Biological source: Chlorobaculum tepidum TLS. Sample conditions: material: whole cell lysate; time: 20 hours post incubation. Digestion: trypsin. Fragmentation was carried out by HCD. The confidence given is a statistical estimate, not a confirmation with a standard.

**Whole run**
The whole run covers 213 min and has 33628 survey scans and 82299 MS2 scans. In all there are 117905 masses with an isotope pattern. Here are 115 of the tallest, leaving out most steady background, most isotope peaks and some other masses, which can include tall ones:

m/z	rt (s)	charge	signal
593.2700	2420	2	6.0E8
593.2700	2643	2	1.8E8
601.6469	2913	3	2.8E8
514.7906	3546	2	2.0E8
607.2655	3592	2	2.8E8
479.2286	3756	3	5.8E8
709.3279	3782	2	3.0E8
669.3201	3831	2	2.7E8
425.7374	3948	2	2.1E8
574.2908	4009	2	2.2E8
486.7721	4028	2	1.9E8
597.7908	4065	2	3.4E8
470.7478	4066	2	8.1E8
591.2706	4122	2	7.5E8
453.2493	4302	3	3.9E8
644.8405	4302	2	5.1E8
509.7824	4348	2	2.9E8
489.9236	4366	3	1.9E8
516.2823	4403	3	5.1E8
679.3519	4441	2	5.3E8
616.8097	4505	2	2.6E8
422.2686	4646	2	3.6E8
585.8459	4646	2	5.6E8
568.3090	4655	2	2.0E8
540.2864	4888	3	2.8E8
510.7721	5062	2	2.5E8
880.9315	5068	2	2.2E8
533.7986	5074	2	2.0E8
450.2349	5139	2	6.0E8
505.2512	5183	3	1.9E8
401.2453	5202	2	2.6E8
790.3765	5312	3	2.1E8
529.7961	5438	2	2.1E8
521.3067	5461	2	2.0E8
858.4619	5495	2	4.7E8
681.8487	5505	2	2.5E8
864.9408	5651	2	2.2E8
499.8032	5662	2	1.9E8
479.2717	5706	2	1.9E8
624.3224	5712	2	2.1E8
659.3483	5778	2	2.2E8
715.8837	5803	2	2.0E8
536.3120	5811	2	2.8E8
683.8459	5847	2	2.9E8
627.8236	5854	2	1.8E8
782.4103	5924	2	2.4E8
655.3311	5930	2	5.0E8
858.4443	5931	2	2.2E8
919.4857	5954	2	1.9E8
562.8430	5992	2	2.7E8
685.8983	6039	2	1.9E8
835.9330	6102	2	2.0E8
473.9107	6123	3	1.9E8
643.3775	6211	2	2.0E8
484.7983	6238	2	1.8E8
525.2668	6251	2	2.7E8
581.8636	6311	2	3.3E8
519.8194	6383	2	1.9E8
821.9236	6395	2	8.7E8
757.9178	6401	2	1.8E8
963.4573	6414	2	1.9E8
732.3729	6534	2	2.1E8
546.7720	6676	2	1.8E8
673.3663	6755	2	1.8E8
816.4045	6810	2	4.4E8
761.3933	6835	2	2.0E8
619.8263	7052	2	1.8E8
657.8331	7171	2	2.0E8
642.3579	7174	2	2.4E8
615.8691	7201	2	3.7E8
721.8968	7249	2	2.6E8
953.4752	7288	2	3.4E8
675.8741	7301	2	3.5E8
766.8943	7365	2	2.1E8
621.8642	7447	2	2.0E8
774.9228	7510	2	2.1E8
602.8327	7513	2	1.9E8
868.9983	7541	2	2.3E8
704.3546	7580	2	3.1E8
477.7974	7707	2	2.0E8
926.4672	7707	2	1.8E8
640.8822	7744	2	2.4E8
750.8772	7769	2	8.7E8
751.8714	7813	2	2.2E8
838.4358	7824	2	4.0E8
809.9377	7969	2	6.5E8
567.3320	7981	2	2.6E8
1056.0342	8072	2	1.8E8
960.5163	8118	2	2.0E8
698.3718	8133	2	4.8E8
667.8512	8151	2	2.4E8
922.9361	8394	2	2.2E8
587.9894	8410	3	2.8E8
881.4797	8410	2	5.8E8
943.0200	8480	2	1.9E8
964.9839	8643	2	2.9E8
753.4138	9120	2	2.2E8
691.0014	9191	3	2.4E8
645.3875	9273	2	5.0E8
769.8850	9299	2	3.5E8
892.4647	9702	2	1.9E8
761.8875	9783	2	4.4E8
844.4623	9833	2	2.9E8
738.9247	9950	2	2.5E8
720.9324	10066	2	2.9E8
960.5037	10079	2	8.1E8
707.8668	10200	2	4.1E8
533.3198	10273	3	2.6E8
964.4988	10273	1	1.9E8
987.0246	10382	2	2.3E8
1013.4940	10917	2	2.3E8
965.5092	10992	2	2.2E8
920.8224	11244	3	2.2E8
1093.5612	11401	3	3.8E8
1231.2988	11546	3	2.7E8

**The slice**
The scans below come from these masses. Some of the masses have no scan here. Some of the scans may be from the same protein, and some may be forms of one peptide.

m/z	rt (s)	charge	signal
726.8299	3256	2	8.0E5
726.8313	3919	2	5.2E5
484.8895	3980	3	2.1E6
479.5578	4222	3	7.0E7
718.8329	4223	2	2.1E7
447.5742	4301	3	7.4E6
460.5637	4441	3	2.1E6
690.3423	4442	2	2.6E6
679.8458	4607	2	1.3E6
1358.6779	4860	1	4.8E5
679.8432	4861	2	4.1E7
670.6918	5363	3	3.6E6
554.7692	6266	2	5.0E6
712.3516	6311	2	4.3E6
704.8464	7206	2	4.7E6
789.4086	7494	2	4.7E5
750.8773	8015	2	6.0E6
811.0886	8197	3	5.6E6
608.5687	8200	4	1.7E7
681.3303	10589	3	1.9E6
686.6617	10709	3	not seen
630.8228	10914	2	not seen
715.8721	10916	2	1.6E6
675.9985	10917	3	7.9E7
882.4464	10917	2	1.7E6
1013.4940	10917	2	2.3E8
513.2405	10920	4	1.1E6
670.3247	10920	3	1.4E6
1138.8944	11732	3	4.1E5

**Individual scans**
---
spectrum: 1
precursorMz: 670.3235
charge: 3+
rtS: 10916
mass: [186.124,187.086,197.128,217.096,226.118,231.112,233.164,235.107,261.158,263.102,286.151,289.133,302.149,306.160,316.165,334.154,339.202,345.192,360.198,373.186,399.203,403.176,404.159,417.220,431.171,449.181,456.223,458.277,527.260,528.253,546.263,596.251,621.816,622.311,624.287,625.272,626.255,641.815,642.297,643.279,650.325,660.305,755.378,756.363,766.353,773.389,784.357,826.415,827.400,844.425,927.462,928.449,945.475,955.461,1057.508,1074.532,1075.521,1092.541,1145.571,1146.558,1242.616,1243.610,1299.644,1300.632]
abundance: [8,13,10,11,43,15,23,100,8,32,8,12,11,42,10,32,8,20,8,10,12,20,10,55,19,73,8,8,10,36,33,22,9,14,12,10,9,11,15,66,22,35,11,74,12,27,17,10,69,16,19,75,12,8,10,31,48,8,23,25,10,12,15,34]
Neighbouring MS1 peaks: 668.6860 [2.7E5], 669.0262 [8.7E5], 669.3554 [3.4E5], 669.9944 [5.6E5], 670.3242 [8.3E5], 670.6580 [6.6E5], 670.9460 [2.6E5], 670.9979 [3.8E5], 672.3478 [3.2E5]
Peptide call: unidentified

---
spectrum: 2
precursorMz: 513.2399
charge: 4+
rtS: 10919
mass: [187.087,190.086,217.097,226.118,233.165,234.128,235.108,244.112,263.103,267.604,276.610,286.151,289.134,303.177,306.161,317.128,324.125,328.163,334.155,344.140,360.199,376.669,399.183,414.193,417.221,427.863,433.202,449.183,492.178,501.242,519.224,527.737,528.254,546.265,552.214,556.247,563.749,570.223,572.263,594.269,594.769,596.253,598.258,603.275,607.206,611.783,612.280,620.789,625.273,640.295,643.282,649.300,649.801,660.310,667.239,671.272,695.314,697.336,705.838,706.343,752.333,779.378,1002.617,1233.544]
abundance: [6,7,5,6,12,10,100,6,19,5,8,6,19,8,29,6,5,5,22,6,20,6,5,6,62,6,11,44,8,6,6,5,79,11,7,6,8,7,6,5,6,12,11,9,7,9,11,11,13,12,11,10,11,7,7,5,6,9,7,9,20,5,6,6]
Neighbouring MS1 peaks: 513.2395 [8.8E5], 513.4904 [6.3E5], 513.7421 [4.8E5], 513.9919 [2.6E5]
Peptide call: DFWFIGPAFTALNEGGQR plus an aluminium ion in place of three protons (+23.958 Da), site not determined (confidence 0.90)
What each peak is:
| m/z | ion |
|---|---|
| 226.118 | internal-GPA |
| 235.108 | a2 |
| 263.103 | b2 |
| 276.610 | y5-H2O^2 |
| 286.151 | y2-NH3 |
| 303.177 | y2 |
| 360.199 | y3 |
| 417.221 | y4 |
| 449.183 | b3 |
| 552.214 | y5-H2O |
| 570.223 | y5 |
| 594.269 | y11^2 |
| 594.769 | y11^2 iso1 |
| 596.253 | b4 |
| 667.239 | y6-NH3 |

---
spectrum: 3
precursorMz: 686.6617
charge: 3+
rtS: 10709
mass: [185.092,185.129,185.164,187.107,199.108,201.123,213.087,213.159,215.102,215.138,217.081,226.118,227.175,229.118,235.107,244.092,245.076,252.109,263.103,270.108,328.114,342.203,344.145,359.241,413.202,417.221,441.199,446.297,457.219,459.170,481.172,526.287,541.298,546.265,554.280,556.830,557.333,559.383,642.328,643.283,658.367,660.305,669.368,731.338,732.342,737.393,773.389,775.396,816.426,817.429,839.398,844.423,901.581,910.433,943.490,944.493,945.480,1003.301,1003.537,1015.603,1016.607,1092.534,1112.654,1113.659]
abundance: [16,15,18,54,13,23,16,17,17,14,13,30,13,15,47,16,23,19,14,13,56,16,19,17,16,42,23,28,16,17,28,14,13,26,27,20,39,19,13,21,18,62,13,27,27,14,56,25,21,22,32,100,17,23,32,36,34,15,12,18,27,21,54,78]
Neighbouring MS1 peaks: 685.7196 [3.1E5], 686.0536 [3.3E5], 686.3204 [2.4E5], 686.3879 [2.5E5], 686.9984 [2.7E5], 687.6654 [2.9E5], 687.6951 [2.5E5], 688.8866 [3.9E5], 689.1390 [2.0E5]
Peptide call: DFW[Dioxidation]FIGPAFTALNEGGQR (confidence 0.90)
What each peak is:
| m/z | ion |
|---|---|
| 226.118 | internal-GPA |
| 235.107 | a2 |
| 244.092 | internal-EGG |
| 263.103 | b2 |
| 417.221 | y4 |
| 481.172 | b3 |
| 546.265 | y5 |
| 643.283 | y6-NH3 |
| 660.305 | y6 |
| 773.389 | y7 |
| 844.423 | y8 |
| 945.480 | y9 |
| 1092.534 | y10 |

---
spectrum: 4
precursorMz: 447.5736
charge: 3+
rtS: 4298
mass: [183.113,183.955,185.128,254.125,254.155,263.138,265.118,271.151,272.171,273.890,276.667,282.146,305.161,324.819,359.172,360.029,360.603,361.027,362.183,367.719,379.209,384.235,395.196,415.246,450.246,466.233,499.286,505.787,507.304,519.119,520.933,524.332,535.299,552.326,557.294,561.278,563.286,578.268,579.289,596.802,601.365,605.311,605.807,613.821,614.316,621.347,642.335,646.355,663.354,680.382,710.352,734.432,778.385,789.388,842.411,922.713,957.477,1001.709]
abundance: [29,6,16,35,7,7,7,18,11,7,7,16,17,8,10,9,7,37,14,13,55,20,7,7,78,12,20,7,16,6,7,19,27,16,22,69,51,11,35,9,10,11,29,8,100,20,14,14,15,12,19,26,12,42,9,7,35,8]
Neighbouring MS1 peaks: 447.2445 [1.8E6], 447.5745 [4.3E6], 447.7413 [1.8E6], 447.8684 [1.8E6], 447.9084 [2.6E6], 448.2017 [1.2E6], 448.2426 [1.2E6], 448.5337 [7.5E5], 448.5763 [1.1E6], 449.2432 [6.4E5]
Peptide call: LNRPAQ[Ammonia-loss]VEAGFR (confidence 0.70)
What each peak is:
| m/z | ion |
|---|---|
| 271.151 | internal-NR |
| 276.667 | b5^2 |
| 282.146 | internal-AQ[Ammonia-loss]V |
| 305.161 | y2-NH3 |
| 362.183 | y3-NH3 |
| 379.209 | y3 |
| 384.235 | b3 |
| 395.196 | y7^2 |
| 450.246 | y4 |
| 524.332 | a5 |
| 535.299 | b5-NH3 |
| 552.326 | b5 |
| 557.294 | y10^2 |
| 561.278 | y5-H2O |
| 579.289 | y5 |
| 605.311 | y11-H2O^2 |
| 605.807 | y11-NH3^2 |
| 614.316 | y11^2 |
| 663.354 | b6 |
| 789.388 | y7 |
| 842.411 | y8-H2O |
| 957.477 | y9 |

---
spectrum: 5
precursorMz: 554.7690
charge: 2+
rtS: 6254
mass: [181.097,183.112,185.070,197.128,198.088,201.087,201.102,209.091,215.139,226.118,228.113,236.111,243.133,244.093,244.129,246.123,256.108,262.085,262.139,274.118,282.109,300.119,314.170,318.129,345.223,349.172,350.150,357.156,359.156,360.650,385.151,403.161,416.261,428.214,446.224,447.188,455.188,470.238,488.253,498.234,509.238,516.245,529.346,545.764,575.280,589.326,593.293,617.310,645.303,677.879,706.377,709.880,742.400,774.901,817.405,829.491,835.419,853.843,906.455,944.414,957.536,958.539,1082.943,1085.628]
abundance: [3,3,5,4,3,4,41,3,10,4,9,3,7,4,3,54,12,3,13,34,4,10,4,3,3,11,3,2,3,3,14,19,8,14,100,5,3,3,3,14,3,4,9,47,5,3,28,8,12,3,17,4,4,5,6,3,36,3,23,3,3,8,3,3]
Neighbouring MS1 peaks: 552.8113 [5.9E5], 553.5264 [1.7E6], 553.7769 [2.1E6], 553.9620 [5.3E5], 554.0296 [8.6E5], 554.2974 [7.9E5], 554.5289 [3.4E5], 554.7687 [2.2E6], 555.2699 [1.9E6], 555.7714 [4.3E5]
Peptide call: W[Oxidation]AELFPSDK (confidence 0.90)
What each peak is:
| m/z | ion |
|---|---|
| 201.087 | internal-AE |
| 215.139 | internal-EL-CO |
| 243.133 | internal-EL |
| 244.129 | y2-H2O |
| 246.123 | a2 |
| 256.108 | b2-H2O |
| 262.139 | y2 |
| 274.118 | b2 |
| 282.109 | internal-PSD-H2O |
| 300.119 | internal-PSD |
| 314.170 | internal-AEL |
| 349.172 | y3 |
| 385.151 | b3-H2O |
| 403.161 | b3 |
| 428.214 | y4-H2O |
| 446.224 | y4 |
| 447.188 | internal-FPSD |
| 488.253 | a4 |
| 498.234 | b4-H2O |
| 516.245 | b4 |
| 545.764 | p-H2O^2 |
| 575.280 | y5-H2O |
| 593.293 | y5 |
| 645.303 | b5-H2O |
| 706.377 | y6 |
| 817.405 | y7-H2O |
| 835.419 | y7 |
| 906.455 | y8 |
| 944.414 | b8-H2O |

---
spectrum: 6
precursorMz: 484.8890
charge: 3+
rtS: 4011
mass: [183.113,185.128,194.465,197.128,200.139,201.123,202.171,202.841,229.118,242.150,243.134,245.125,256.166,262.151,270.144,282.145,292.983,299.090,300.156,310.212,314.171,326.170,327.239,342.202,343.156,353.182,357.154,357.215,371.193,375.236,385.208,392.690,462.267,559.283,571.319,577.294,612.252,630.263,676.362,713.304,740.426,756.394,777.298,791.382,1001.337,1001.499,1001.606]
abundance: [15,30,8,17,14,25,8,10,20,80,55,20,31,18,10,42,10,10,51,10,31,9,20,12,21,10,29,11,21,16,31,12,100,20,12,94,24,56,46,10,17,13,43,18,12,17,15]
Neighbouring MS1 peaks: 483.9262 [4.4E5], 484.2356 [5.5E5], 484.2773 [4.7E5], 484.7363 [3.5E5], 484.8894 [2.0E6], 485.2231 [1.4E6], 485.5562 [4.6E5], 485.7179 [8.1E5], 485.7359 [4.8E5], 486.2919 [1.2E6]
Peptide call: FSHGGSGM[Oxidation]VDSISR (confidence 0.90)
What each peak is:
| m/z | ion |
|---|---|
| 245.125 | y2-NH3 |
| 262.151 | y2 |
| 375.236 | y3 |
| 462.267 | y4 |
| 559.283 | y5-H2O |
| 577.294 | y5 |
| 612.252 | b7-H2O |
| 630.263 | b7 |
| 676.362 | y6 |
| 713.304 | b8-CH4SO |
| 777.298 | b8 |

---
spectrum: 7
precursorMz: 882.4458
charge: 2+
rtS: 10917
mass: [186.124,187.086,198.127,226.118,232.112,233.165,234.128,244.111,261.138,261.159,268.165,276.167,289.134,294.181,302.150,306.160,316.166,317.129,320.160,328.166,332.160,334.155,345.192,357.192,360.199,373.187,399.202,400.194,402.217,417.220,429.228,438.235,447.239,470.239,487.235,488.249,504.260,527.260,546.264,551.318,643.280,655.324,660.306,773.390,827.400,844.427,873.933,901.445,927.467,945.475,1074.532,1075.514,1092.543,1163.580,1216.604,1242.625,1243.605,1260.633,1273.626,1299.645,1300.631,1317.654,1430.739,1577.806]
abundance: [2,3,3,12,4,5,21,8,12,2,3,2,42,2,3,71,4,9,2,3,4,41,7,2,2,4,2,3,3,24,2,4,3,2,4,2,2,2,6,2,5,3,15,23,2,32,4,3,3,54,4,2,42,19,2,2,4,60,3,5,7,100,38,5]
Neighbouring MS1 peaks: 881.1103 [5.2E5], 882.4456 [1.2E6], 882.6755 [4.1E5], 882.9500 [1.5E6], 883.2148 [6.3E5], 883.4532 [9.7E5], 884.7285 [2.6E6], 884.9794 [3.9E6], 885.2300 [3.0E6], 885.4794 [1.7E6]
Against scan 3, this peptide measures about 294.09 Da lighter. Recurring here: that scan's y4, y5, y6, y7, y8, y9 and y10.
Peptide call: WFIGPAFTALNEGGQR (confidence 0.99)
What each peak is:
| m/z | ion |
|---|---|
| 226.118 | internal-GPA |
| 233.165 | internal-FI-CO |
| 261.159 | internal-FI |
| 268.165 | internal-IGP |
| 302.150 | internal-AFT-H2O |
| 306.160 | a2 |
| 316.166 | internal-PAF |
| 320.160 | internal-AFT |
| 334.155 | b2 |
| 360.199 | y3 |
| 373.187 | internal-GPAF |
| 400.194 | y4-NH3 |
| 417.220 | y4 |
| 429.228 | b3-H2O |
| 447.239 | b3 |
| 488.249 | internal-PAFTA |
| 504.260 | b4 |
| 546.264 | y5 |
| 643.280 | y6-NH3 |
| 660.306 | y6 |
| 773.390 | y7 |
| 827.400 | y8-NH3 |
| 844.427 | y8 |
| 873.933 | p-NH3^2 |
| 927.467 | y9-H2O |
| 945.475 | y9 |
| 1074.532 | y10-H2O |
| 1075.514 | y10-NH3 |
| 1092.543 | y10 |
| 1163.580 | y11 |
| 1242.625 | y12-H2O |
| 1243.605 | y12-NH3 |
| 1260.633 | y12 |
| 1299.645 | y13-H2O |
| 1300.631 | y13-NH3 |
| 1317.654 | y13 |
| 1430.739 | y14 |
| 1577.806 | y15 |

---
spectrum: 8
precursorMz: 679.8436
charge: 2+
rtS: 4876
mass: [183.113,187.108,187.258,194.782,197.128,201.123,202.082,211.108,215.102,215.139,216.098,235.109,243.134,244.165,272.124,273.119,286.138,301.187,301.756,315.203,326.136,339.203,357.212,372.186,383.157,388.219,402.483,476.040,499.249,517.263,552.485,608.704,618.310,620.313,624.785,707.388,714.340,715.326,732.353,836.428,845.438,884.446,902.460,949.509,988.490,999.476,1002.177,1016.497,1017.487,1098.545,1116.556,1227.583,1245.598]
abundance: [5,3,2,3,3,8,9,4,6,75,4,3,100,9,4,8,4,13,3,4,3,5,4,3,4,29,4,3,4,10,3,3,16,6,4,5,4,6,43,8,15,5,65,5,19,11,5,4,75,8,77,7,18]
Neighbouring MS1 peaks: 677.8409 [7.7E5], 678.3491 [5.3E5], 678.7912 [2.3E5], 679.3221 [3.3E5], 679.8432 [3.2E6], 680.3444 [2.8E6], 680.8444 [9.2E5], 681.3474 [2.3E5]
Peptide call: IEVN[Deamidated]GLNTESGPK (confidence 0.99)
What each peak is:
| m/z | ion |
|---|---|
| 187.108 | internal-VN[Deamidated]-CO |
| 215.102 | internal-VN[Deamidated] |
| 215.139 | a2 |
| 216.098 | internal-NT |
| 243.134 | b2 |
| 244.165 | y2 |
| 272.124 | internal-VN[Deamidated]G |
| 286.138 | internal-N[Deamidated]GL |
| 301.187 | y3 |
| 388.219 | y4 |
| 499.249 | y5-H2O |
| 517.263 | y5 |
| 618.310 | y6 |
| 714.340 | y7-H2O |
| 715.326 | y7-NH3 |
| 732.353 | y7 |
| 845.438 | y8 |
| 884.446 | y9-H2O |
| 902.460 | y9 |
| 999.476 | y10-H2O |
| 1017.487 | y10 |
| 1098.545 | y11-H2O |
| 1116.556 | y11 |
| 1227.583 | y12-H2O |
| 1245.598 | y12 |

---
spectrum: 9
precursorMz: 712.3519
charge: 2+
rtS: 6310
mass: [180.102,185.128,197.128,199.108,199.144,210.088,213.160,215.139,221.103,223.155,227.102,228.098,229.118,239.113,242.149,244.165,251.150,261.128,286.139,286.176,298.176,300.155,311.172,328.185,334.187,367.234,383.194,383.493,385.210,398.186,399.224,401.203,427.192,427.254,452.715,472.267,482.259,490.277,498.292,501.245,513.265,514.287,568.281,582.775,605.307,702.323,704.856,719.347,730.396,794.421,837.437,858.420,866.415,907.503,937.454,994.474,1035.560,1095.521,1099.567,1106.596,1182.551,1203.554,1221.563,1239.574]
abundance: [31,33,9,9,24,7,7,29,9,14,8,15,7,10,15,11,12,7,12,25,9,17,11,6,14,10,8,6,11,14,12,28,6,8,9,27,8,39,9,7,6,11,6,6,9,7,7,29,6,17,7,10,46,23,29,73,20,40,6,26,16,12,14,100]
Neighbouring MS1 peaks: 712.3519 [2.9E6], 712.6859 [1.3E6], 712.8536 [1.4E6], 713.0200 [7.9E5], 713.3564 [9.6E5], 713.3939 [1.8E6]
Peptide call: AIGSTGAFNDW[Oxidation]IR (confidence 0.70)
What each peak is:
| m/z | ion |
|---|---|
| 185.128 | b2 |
| 242.149 | b3 |
| 311.172 | b4-H2O |
| 472.267 | y3-H2O |
| 490.277 | y3 |
| 582.775 | y10-H2O^2 |
| 605.307 | y4 |
| 702.323 | y5-NH3 |
| 719.347 | y5 |
| 866.415 | y6 |
| 937.454 | y7 |
| 994.474 | y8 |
| 1095.521 | y9 |
| 1182.551 | y10 |
| 1221.563 | y11-H2O |
| 1239.574 | y11 |

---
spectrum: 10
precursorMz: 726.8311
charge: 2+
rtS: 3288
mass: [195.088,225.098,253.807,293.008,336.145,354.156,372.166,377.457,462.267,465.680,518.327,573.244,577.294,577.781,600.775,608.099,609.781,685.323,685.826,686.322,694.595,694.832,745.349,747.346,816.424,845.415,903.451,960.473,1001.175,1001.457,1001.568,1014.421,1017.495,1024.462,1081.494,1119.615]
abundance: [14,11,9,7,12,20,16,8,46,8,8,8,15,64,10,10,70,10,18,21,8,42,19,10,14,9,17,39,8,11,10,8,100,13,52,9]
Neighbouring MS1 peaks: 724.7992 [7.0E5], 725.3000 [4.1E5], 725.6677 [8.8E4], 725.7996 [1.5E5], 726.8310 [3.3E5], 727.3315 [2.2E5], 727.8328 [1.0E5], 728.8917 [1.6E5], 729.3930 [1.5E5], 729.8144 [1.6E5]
Peptide call: FSHGGSGM[Oxidation]VDSISR (confidence 0.90)
What each peak is:
| m/z | ion |
|---|---|
| 354.156 | b3-H2O |
| 372.166 | b3 |
| 462.267 | y4 |
| 573.244 | b6 |
| 577.294 | y5 |
| 577.781 | y12-CH4SO^2 |
| 600.775 | y12-H2O^2 |
| 609.781 | y12^2 |
| 694.832 | p-CH4SO^2 |
| 816.424 | y8-CH4SO |
| 903.451 | y9-CH4SO |
| 960.473 | y10-CH4SO |
| 1014.421 | b11-CH4SO |
| 1017.495 | y11-CH4SO |
| 1081.494 | y11 |

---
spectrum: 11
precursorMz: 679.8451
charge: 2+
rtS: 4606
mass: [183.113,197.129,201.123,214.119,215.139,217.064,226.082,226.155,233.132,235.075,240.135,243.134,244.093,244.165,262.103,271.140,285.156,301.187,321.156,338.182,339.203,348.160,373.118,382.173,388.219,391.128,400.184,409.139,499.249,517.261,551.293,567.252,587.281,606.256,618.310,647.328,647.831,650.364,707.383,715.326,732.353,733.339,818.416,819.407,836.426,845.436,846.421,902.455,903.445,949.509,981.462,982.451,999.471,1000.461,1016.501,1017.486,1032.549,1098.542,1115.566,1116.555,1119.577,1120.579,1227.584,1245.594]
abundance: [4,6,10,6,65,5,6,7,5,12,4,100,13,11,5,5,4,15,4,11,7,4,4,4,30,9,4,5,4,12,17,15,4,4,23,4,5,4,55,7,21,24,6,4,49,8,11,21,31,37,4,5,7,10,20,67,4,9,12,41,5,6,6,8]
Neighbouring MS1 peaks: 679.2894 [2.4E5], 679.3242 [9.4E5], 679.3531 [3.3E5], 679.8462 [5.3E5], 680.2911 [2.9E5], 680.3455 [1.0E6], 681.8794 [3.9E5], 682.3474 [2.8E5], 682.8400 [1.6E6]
The same precursor as scan 8, but 4 min earlier. Shared peaks include scan 8's y5, y6, y7, y8, y9, y10, y11 and y12.
Peptide call: IEVN[Deamidated]GLNTESGPK (confidence 0.85); alternatively IEVNGLN[Deamidated]TESGPK (confidence 0.10)
What each peak is, assuming the first:
| m/z | ion |
|---|---|
| 215.139 | a2 |
| 226.155 | y2-H2O |
| 243.134 | b2 |
| 244.165 | y2 |
| 285.156 | internal-GLN |
| 301.187 | y3 |
| 388.219 | y4 |
| 400.184 | internal-N[Deamidated]GLN |
| 499.249 | y5-H2O |
| 517.261 | y5 |
| 618.310 | y6 |
| 715.326 | y7-NH3 |
| 732.353 | y7 |
| 845.436 | y8 |
| 902.455 | y9 |
| 999.471 | y10-H2O |
| 1000.461 | y10-NH3 |
| 1017.486 | y10 |
| 1098.542 | y11-H2O |
| 1116.555 | y11 |
| 1227.584 | y12-H2O |
| 1245.594 | y12 |

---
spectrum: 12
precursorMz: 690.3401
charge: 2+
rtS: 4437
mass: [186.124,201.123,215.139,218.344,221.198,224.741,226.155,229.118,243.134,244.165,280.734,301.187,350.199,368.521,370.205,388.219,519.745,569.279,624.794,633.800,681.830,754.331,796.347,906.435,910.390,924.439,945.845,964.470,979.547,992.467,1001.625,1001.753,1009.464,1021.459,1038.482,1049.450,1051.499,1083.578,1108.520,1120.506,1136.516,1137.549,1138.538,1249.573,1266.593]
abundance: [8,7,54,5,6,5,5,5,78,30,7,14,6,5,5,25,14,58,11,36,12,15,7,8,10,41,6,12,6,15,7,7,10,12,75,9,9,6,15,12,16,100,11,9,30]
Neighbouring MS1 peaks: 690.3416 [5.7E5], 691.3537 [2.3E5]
Against scan 11, this peptide measures about 20.99 Da heavier. The peaks in common include scan 11's b2, y2, y3 and y4. Shifted by that mass: that scan's y10 to 1038.482, y11 to 1137.549, y12 to 1266.593.
Peptide call: IEVNGLNTESGPK and a sodium ion in place of a proton (+21.982 Da), position not fixed by the fragments (confidence 0.90)
What each peak is:
| m/z | ion |
|---|---|
| 201.123 | internal-EV-CO |
| 215.139 | a2 |
| 226.155 | y2-H2O |
| 229.118 | internal-EV |
| 243.134 | b2 |
| 244.165 | y2 |
| 301.187 | y3 |
| 370.205 | y4-H2O |
| 388.219 | y4 |
| 519.745 | y10^2 |
| 569.279 | y11^2 |
| 624.794 | y12-H2O^2 |
| 633.800 | y12^2 |
| 681.830 | p-NH3^2 |
| 754.331 | y7 |
| 906.435 | y9-H2O |
| 924.439 | y9 |
| 964.470 | a9 |
| 992.467 | b9 |
| 1021.459 | y10-NH3 |
| 1038.482 | y10 |
| 1108.520 | a11 |
| 1136.516 | b11 |
| 1137.549 | y11 |
| 1249.573 | y12-NH3 |
| 1266.593 | y12 |

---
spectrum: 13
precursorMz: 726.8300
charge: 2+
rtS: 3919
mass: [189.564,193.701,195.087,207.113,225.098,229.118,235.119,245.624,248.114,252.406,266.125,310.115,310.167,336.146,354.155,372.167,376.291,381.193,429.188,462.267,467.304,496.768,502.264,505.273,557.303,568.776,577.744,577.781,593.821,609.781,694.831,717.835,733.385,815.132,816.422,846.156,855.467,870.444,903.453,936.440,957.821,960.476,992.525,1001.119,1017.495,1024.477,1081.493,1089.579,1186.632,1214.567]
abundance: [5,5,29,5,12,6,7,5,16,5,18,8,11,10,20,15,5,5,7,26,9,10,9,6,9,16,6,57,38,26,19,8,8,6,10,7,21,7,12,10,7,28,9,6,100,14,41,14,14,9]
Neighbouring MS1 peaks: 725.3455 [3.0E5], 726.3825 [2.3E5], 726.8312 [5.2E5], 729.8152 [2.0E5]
Same precursor as scan 10, but 11 min later. Recurring here: that scan's b3, y4, y11 and y12^2.
Peptide call: FSHGGSGM[Oxidation]VDSISR (confidence 0.90)
What each peak is:
| m/z | ion |
|---|---|
| 207.113 | a2 |
| 354.155 | b3-H2O |
| 372.167 | b3 |
| 429.188 | b4 |
| 462.267 | y4 |
| 577.781 | y12-CH4SO^2 |
| 609.781 | y12^2 |
| 694.831 | p-CH4SO^2 |
| 717.835 | p-H2O^2 |
| 816.422 | y8-CH4SO |
| 903.453 | y9-CH4SO |
| 960.476 | y10-CH4SO |
| 1017.495 | y11-CH4SO |
| 1024.477 | y10 |
| 1081.493 | y11 |

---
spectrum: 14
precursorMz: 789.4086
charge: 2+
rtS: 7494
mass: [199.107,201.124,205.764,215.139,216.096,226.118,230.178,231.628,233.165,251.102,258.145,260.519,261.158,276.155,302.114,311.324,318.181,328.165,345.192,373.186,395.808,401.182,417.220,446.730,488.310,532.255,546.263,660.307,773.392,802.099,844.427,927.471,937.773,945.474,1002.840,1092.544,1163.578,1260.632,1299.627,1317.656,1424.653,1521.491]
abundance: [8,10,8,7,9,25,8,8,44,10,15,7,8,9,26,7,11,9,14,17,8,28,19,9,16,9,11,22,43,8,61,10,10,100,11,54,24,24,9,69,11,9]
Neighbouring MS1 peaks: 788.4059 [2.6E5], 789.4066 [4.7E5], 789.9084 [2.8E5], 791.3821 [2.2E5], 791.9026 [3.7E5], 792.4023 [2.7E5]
Relative to scan 7, this peptide measures about 186.07 Da lighter. The peaks in common include that scan's y6, y7, y8, y9, y10, y11, y12 and y13. Moved by the same mass: that scan's b3 to 261.158 (b2 here), b4 to 318.181 (b3 here).
Peptide call: FIGPAFTALNEGGQR (confidence 0.99)
What each peak is:
| m/z | ion |
|---|---|
| 226.118 | internal-GPA |
| 233.165 | a2 |
| 261.158 | b2 |
| 318.181 | b3 |
| 373.186 | internal-GPAF |
| 417.220 | y4 |
| 546.263 | y5 |
| 660.307 | y6 |
| 773.392 | y7 |
| 844.427 | y8 |
| 927.471 | y9-H2O |
| 945.474 | y9 |
| 1092.544 | y10 |
| 1163.578 | y11 |
| 1260.632 | y12 |
| 1317.656 | y13 |

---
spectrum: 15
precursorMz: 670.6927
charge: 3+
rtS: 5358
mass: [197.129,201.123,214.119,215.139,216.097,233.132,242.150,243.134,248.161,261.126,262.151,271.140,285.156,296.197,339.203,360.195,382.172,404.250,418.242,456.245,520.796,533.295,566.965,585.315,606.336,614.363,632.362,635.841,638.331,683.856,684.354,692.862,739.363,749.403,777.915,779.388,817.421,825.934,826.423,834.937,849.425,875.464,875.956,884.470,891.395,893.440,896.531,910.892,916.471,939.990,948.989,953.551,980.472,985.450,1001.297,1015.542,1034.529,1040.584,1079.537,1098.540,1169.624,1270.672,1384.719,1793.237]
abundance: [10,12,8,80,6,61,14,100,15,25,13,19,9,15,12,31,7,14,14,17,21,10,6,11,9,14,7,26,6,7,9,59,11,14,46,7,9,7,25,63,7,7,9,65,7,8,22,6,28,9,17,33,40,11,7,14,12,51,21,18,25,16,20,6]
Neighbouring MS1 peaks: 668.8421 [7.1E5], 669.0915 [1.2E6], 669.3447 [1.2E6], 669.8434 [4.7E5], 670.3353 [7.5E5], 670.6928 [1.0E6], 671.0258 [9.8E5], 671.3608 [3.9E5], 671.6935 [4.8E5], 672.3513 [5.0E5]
Relative to scan 12, this peptide measures about 630.39 Da heavier. Recurring here: that scan's b2. Moved by the same mass, divided by the ion's charge: scan 12's y7 to 1384.719 (y14 here), y10^2 to 834.937 (y17^2 here), y11^2 to 884.470 (y18^2 here), y12^2 to 948.989 (y19^2 here).
Peptide call: IEVNGLNTESGPKGPVGVSR (confidence 0.99)
What each peak is:
| m/z | ion |
|---|---|
| 197.129 | internal-PV |
| 214.119 | internal-VN |
| 215.139 | a2 |
| 216.097 | internal-NT |
| 243.134 | b2 |
| 262.151 | y2 |
| 271.140 | internal-VNG |
| 285.156 | internal-NGL |
| 418.242 | y4 |
| 456.245 | b4 |
| 520.796 | y11^2 |
| 585.315 | y12^2 |
| 614.363 | y6 |
| 635.841 | y13^2 |
| 683.856 | y14-H2O^2 |
| 684.354 | y14-NH3^2 |
| 692.862 | y14^2 |
| 749.403 | y15^2 |
| 777.915 | y16^2 |
| 825.934 | y17-H2O^2 |
| 826.423 | y17-NH3^2 |
| 834.937 | y17^2 |
| 875.464 | y18-H2O^2 |
| 875.956 | y18-NH3^2 |
| 884.470 | y18^2 |
| 896.531 | y9 |
| 939.990 | y19-H2O^2 |
| 948.989 | y19^2 |
| 953.551 | y10 |
| 1040.584 | y11 |
| 1169.624 | y12 |
| 1270.672 | y13 |
| 1384.719 | y14 |

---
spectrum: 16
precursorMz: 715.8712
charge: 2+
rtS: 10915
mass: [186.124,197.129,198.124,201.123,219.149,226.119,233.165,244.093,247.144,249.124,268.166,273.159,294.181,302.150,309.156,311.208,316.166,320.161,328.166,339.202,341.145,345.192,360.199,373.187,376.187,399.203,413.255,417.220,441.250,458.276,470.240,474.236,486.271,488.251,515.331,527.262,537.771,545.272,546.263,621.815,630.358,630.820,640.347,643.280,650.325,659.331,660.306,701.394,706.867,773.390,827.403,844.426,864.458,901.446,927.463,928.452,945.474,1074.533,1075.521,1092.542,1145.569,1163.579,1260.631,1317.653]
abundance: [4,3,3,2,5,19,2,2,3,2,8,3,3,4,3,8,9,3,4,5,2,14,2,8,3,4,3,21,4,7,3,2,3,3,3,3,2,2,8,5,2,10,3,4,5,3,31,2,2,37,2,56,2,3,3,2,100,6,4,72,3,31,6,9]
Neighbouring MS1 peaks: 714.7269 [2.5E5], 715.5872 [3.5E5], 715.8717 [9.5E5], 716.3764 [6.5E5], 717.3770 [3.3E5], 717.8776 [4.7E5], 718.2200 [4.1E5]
Relative to scan 14, this peptide measures about 147.07 Da lighter. Recurring here: scan 14's y6, y7, y8, y9, y10, y11, y12 and y13.
Peptide call: IGPAFTALNEGGQR (confidence 0.99)
What each peak is:
| m/z | ion |
|---|---|
| 226.119 | internal-GPA |
| 244.093 | internal-NE |
| 249.124 | internal-FT |
| 268.166 | b3 |
| 302.150 | internal-AFT-H2O |
| 311.208 | a4 |
| 316.166 | internal-PAF |
| 320.161 | internal-AFT |
| 339.202 | b4 |
| 360.199 | y3 |
| 373.187 | internal-GPAF |
| 417.220 | y4 |
| 458.276 | a5 |
| 486.271 | b5 |
| 488.251 | internal-PAFTA |
| 537.771 | y10-H2O^2 |
| 546.263 | y5 |
| 621.815 | y12-H2O^2 |
| 630.820 | y12^2 |
| 640.347 | b7-H2O |
| 643.280 | y6-NH3 |
| 650.325 | y13-H2O^2 |
| 659.331 | y13^2 |
| 660.306 | y6 |
| 706.867 | p-H2O^2 |
| 773.390 | y7 |
| 827.403 | y8-NH3 |
| 844.426 | y8 |
| 927.463 | y9-H2O |
| 928.452 | y9-NH3 |
| 945.474 | y9 |
| 1074.533 | y10-H2O |
| 1075.521 | y10-NH3 |
| 1092.542 | y10 |
| 1145.569 | y11-H2O |
| 1163.579 | y11 |
| 1260.631 | y12 |
| 1317.653 | y13 |

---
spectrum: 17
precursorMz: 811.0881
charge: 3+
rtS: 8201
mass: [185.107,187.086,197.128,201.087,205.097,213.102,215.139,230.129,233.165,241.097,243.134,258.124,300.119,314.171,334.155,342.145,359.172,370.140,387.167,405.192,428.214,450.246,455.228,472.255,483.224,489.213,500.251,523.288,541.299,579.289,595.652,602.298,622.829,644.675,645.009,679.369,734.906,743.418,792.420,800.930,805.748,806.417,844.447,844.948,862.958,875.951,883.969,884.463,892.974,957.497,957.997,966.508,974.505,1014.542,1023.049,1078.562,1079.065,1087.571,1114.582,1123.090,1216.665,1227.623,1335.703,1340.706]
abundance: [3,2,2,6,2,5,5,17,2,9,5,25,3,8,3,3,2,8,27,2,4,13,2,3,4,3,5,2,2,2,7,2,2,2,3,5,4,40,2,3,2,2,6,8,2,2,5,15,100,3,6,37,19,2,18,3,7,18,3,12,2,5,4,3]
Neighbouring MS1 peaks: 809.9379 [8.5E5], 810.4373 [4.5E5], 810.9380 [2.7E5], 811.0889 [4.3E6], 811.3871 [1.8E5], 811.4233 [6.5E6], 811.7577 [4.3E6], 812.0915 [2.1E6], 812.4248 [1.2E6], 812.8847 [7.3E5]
Peptide call: WAELFPSDKLNRPAQVEAGFR (confidence 0.99)
What each peak is:
| m/z | ion |
|---|---|
| 201.087 | internal-AE |
| 205.097 | internal-GF |
| 215.139 | internal-EL-CO |
| 230.129 | a2 |
| 243.134 | internal-EL |
| 258.124 | b2 |
| 300.119 | internal-PSD |
| 314.171 | internal-AEL |
| 359.172 | a3 |
| 387.167 | b3 |
| 428.214 | internal-PSDK |
| 450.246 | y4 |
| 472.255 | a4 |
| 500.251 | b4 |
| 541.299 | internal-PSDKL |
| 579.289 | y5 |
| 622.829 | y11^2 |
| 679.369 | y12^2 |
| 734.906 | y13-NH3^2 |
| 743.418 | y13^2 |
| 792.420 | y14-NH3^2 |
| 800.930 | y14^2 |
| 806.417 | y7 |
| 844.447 | y15^2 |
| 844.948 | y15^2 iso1 |
| 883.969 | y16-H2O^2 |
| 884.463 | y16-NH3^2 |
| 892.974 | y16^2 |
| 957.997 | y17-NH3^2 |
| 966.508 | y17^2 |
| 974.505 | y9 |
| 1014.542 | y18-NH3^2 |
| 1023.049 | y18^2 |
| 1078.562 | y19-H2O^2 |
| 1079.065 | y19-NH3^2 |
| 1087.571 | y19^2 |
| 1114.582 | y20-NH3^2 |
| 1123.090 | y20^2 |
| 1227.623 | y11-NH3 |
| 1340.706 | y12-NH3 |

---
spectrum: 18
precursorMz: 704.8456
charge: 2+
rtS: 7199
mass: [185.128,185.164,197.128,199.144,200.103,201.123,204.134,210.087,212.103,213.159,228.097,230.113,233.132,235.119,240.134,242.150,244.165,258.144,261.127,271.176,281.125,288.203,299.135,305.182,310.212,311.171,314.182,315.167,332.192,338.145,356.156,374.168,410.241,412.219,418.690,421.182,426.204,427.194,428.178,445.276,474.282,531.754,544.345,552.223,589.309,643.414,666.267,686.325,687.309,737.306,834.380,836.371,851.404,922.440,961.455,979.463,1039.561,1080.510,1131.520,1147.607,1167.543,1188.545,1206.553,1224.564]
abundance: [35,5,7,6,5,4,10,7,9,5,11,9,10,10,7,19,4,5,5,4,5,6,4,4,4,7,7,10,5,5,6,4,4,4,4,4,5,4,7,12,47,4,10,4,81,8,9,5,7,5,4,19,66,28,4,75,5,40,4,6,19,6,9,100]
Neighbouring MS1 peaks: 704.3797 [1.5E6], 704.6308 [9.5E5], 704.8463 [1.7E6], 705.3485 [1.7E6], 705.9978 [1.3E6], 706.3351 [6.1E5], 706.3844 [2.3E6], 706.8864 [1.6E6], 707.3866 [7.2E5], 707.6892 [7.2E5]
Peptide call: AIGSTGAFN[Deamidated]DWIR (confidence 0.98)
What each peak is:
| m/z | ion |
|---|---|
| 185.128 | b2 |
| 212.103 | internal-TGA-H2O |
| 230.113 | internal-TGA |
| 240.134 | internal-IGS-H2O |
| 242.150 | b3 |
| 258.144 | internal-IGS |
| 271.176 | y2-NH3 |
| 288.203 | y2 |
| 311.171 | b4-H2O |
| 412.219 | b5-H2O |
| 426.204 | y6^2 |
| 474.282 | y3 |
| 531.754 | y9-H2O^2 |
| 589.309 | y4 |
| 686.325 | y5-H2O |
| 687.309 | y5-NH3 |
| 834.380 | y6-NH3 |
| 851.404 | y6 |
| 922.440 | y7 |
| 961.455 | y8-H2O |
| 979.463 | y8 |
| 1080.510 | y9 |
| 1167.543 | y10 |
| 1206.553 | y11-H2O |
| 1224.564 | y11 |

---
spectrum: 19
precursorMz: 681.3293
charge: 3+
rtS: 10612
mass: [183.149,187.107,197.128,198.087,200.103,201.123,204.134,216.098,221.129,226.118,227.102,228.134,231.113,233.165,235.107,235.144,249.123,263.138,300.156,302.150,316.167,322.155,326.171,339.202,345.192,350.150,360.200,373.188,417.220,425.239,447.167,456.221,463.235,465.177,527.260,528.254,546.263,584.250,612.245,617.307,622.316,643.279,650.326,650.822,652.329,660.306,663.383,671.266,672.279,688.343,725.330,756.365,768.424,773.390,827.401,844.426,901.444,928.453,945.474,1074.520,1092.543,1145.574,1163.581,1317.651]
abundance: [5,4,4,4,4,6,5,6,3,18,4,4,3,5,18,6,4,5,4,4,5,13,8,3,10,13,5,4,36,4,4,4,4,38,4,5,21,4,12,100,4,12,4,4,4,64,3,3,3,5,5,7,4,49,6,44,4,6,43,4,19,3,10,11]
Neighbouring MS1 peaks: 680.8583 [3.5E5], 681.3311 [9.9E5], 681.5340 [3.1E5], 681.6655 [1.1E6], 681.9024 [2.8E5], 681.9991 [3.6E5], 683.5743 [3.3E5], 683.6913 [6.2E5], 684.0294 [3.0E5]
Against scan 3, this peptide measures about 16.00 Da lighter. The peaks in common include scan 3's y4, y5, y6, y7, y8, y9 and y10. Shifted by that mass: scan 3's b3 to 465.177.
Peptide call: DFW[Oxidation]FIGPAFTALNEGGQR (confidence 0.70)
What each peak is:
| m/z | ion |
|---|---|
| 221.129 | internal-FT-CO |
| 226.118 | internal-GPA |
| 228.134 | internal-LN |
| 231.113 | internal-FT-H2O |
| 235.107 | a2 |
| 249.123 | internal-FT |
| 316.167 | internal-PAF |
| 322.155 | internal-FW[Oxidation]-CO |
| 339.202 | internal-IGPA |
| 350.150 | internal-FW[Oxidation] |
| 360.200 | y3 |
| 373.188 | internal-GPAF |
| 417.220 | y4 |
| 447.167 | b3-H2O |
| 463.235 | internal-W[Oxidation]FI |
| 465.177 | b3 |
| 528.254 | y5-H2O |
| 546.263 | y5 |
| 584.250 | a4 |
| 612.245 | b4 |
| 643.279 | y6-NH3 |
| 650.326 | y13-H2O^2 |
| 650.822 | y13-NH3^2 |
| 660.306 | y6 |
| 725.330 | b5 |
| 756.365 | y7-NH3 |
| 773.390 | y7 |
| 827.401 | y8-NH3 |
| 844.426 | y8 |
| 928.453 | y9-NH3 |
| 945.474 | y9 |
| 1092.543 | y10 |
| 1145.574 | y11-H2O |
| 1163.581 | y11 |
| 1317.651 | y13 |

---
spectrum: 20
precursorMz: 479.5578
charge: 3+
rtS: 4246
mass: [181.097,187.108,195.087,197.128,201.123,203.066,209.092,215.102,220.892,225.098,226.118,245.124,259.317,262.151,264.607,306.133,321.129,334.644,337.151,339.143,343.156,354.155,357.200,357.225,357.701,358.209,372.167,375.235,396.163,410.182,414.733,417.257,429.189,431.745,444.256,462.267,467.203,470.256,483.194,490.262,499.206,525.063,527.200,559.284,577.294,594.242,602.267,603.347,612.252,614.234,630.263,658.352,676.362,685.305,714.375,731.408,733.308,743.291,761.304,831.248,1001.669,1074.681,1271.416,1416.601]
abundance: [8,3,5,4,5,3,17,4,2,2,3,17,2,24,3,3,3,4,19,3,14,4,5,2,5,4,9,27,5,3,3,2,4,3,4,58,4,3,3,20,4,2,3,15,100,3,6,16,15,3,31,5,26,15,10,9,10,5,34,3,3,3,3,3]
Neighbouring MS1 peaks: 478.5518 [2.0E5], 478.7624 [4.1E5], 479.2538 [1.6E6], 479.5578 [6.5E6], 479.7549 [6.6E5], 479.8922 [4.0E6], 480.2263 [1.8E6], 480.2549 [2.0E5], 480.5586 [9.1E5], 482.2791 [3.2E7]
Relative to scan 6, this peptide measures about 15.99 Da lighter. Shared peaks include scan 6's b7, y2, y3, y4, y5 and y6. Shifted by that mass: that scan's b8 to 761.304.
Peptide call: FSHGGSGMVDSISR (confidence 0.99)
What each peak is:
| m/z | ion |
|---|---|
| 187.108 | internal-VD-CO |
| 195.087 | internal-HG |
| 201.123 | internal-SI |
| 203.066 | internal-DS |
| 215.102 | internal-VD |
| 225.098 | internal-SH |
| 245.124 | y2-NH3 |
| 262.151 | y2 |
| 339.143 | internal-SHGG |
| 354.155 | b3-H2O |
| 357.225 | y3-H2O |
| 358.209 | y3-NH3 |
| 372.167 | b3 |
| 375.235 | y3 |
| 429.189 | b4 |
| 444.256 | y4-H2O |
| 462.267 | y4 |
| 559.284 | y5-H2O |
| 577.294 | y5 |
| 602.267 | a7 |
| 612.252 | b7-H2O |
| 630.263 | b7 |
| 658.352 | y6-H2O |
| 676.362 | y6 |
| 733.308 | a8 |
| 743.291 | b8-H2O |
| 761.304 | b8 |

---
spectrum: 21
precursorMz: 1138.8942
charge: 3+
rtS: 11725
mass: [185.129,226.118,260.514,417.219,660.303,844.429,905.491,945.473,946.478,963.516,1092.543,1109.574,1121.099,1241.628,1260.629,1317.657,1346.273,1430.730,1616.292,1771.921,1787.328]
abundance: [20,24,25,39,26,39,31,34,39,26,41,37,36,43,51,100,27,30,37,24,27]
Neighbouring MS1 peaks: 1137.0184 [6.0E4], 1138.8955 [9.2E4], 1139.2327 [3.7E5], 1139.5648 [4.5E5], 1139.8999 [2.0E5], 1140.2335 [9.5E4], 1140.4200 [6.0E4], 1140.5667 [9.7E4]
Relative to scan 7, the neutral mass is about 1650.78 Da heavier. Recurring here: that scan's y4, y6, y8, y9, y10, y12, y13 and y14.
Peptide call: AIGSTGAFNDWIRDFWFIGPAFTALNEGGQR (confidence 0.90)
What each peak is:
| m/z | ion |
|---|---|
| 185.129 | b2 |
| 226.118 | internal-GPA |
| 417.219 | y4 |
| 660.303 | y6 |
| 844.429 | y8 |
| 945.473 | y9 |
| 946.478 | y9 iso1 |
| 1092.543 | y10 |
| 1260.629 | y12 |
| 1317.657 | y13 |
| 1430.730 | y14 |

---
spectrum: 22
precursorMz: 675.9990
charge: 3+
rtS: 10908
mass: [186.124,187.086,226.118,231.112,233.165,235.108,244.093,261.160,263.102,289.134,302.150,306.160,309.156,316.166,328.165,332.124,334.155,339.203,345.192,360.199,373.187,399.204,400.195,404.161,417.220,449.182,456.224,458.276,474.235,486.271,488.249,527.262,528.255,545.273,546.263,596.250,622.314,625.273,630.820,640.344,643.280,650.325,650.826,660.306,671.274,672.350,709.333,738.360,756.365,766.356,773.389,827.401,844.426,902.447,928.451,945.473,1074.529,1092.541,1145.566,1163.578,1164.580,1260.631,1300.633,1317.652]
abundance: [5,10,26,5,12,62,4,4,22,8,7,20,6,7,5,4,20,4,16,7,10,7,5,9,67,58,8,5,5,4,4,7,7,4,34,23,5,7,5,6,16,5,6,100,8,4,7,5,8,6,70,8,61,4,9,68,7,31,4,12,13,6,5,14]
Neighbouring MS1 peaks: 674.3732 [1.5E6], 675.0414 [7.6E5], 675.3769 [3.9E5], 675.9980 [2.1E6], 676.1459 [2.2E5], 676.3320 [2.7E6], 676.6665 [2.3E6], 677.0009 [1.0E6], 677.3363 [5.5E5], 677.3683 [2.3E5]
Against scan 2, this peptide measures about 23.96 Da lighter. Recurring here: that scan's b2, b3, b4, y3 and y4. Shifted by that mass: that scan's y5 to 546.263.
Peptide call: DFWFIGPAFTALNEGGQR (confidence 0.99)
What each peak is:
| m/z | ion |
|---|---|
| 226.118 | internal-GPA |
| 233.165 | internal-FI-CO |
| 235.108 | a2 |
| 244.093 | internal-NE |
| 261.160 | internal-FI |
| 263.102 | b2 |
| 306.160 | internal-FW-CO |
| 316.166 | internal-PAF |
| 334.155 | internal-FW |
| 339.203 | internal-IGPA |
| 360.199 | y3 |
| 373.187 | internal-GPAF |
| 400.195 | y4-NH3 |
| 417.220 | y4 |
| 449.182 | b3 |
| 488.249 | internal-PAFTA |
| 528.255 | y5-H2O |
| 546.263 | y5 |
| 596.250 | b4 |
| 630.820 | y12^2 |
| 643.280 | y6-NH3 |
| 650.325 | y13-H2O^2 |
| 650.826 | y13-H2O^2 iso1 |
| 660.306 | y6 |
| 709.333 | b5 |
| 738.360 | a6 |
| 756.365 | y7-NH3 |
| 766.356 | b6 |
| 773.389 | y7 |
| 827.401 | y8-NH3 |
| 844.426 | y8 |
| 928.451 | y9-NH3 |
| 945.473 | y9 |
| 1074.529 | y10-H2O |
| 1092.541 | y10 |
| 1145.566 | y11-H2O |
| 1163.578 | y11 |
| 1164.580 | y11 iso1 |
| 1260.631 | y12 |
| 1300.633 | y13-NH3 |
| 1317.652 | y13 |

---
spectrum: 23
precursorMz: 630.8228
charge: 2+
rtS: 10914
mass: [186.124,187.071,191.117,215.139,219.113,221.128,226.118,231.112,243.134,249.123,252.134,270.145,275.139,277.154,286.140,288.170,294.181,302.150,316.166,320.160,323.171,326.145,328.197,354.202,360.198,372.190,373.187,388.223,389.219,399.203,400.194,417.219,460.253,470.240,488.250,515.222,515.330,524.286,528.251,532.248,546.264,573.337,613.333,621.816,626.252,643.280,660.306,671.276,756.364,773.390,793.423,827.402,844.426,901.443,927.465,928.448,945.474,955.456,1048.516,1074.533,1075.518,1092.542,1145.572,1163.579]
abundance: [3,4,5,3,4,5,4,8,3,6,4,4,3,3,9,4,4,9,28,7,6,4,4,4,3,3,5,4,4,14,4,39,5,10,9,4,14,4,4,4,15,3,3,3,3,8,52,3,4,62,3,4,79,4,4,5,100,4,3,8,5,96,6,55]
Compared with scan 16, this peptide measures about 170.10 Da lighter. The peaks in common include that scan's y3, y5, y6, y7, y9, y10 and y11. Moved by the same mass: scan 16's b5 to 316.166 (b3 here).
Peptide call: PAFTALNEGGQR (confidence 0.99)
What each peak is:
| m/z | ion |
|---|---|
| 187.071 | internal-EG |
| 191.117 | internal-AF-CO |
| 219.113 | internal-AF |
| 221.128 | internal-FT-CO |
| 231.112 | internal-FT-H2O |
| 249.123 | internal-FT |
| 288.170 | a3 |
| 302.150 | internal-AFT-H2O |
| 316.166 | b3 |
| 320.160 | internal-AFT |
| 360.198 | y3 |
| 399.203 | b4-H2O |
| 400.194 | y4-NH3 |
| 460.253 | a5 |
| 470.240 | b5-H2O |
| 488.250 | b5 |
| 528.251 | y5-H2O |
| 546.264 | y5 |
| 621.816 | p-H2O^2 |
| 643.280 | y6-NH3 |
| 660.306 | y6 |
| 756.364 | y7-NH3 |
| 773.390 | y7 |
| 844.426 | b8 |
| 901.443 | b9 |
| 927.465 | y9-H2O |
| 928.448 | y9-NH3 |
| 945.474 | y9 |
| 1074.533 | y10-H2O |
| 1075.518 | y10-NH3 |
| 1092.542 | y10 |
| 1145.572 | y11-H2O |
| 1163.579 | y11 |

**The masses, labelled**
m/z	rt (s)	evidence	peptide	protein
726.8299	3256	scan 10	FSHGGSGM[Oxidation]VDSISR	fmoA
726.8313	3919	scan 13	FSHGGSGM[Oxidation]VDSISR	fmoA
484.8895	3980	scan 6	FSHGGSGM[Oxidation]VDSISR	fmoA
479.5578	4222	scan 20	FSHGGSGMVDSISR	fmoA
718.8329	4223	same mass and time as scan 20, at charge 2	FSHGGSGMVDSISR	fmoA
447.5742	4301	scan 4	LNRPAQ[Ammonia-loss]VEAGFR (uncertain)	fmoA, if the peptide is right
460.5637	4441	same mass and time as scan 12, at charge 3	IEVNGLNTESGPK with a sodium ion in place of a proton (+21.982 Da); the site is not settled	fmoA
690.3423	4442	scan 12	IEVNGLNTESGPK, carrying a sodium ion in place of a proton (+21.982 Da) at an undetermined site	fmoA
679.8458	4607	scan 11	IEVN[Deamidated]GLNTESGPK (site uncertain)	fmoA
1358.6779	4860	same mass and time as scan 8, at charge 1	IEVN[Deamidated]GLNTESGPK	fmoA
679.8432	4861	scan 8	IEVN[Deamidated]GLNTESGPK	fmoA
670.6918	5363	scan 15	IEVNGLNTESGPKGPVGVSR	fmoA
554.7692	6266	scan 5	W[Oxidation]AELFPSDK	fmoA
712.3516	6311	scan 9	AIGSTGAFNDW[Oxidation]IR (uncertain)	fmoA, if the peptide is right
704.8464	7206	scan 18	AIGSTGAFN[Deamidated]DWIR	fmoA
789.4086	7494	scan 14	FIGPAFTALNEGGQR	fmoA
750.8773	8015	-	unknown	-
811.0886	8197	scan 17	WAELFPSDKLNRPAQVEAGFR	fmoA
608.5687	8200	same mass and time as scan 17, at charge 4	WAELFPSDKLNRPAQVEAGFR	fmoA
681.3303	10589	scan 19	DFW[Oxidation]FIGPAFTALNEGGQR (uncertain)	fmoA, if the peptide is right
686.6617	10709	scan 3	DFW[Dioxidation]FIGPAFTALNEGGQR	fmoA
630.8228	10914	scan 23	PAFTALNEGGQR	fmoA
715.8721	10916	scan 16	IGPAFTALNEGGQR	fmoA
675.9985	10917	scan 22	DFWFIGPAFTALNEGGQR	fmoA
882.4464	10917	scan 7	WFIGPAFTALNEGGQR	fmoA
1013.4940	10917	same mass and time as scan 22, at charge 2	DFWFIGPAFTALNEGGQR	fmoA
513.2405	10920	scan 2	DFWFIGPAFTALNEGGQR plus an aluminium ion in place of three protons (+23.958 Da), site not determined	fmoA
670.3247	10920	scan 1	unknown	-
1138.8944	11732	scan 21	AIGSTGAFNDWIRDFWFIGPAFTALNEGGQR	fmoA

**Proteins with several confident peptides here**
- Scans 2, 3, 5, 6, 7, 8, 10, 11, 12, 13, 14, 15, 16, 17, 18, 20, 21, 22 and 23: 12 peptides of Bacteriochlorophyll a protein (fmoA, Q46393). These scans cover residues 169-199, 203-222 and 225-259 of its 366 residues. Scans 4, 9 and 19 may belong here too.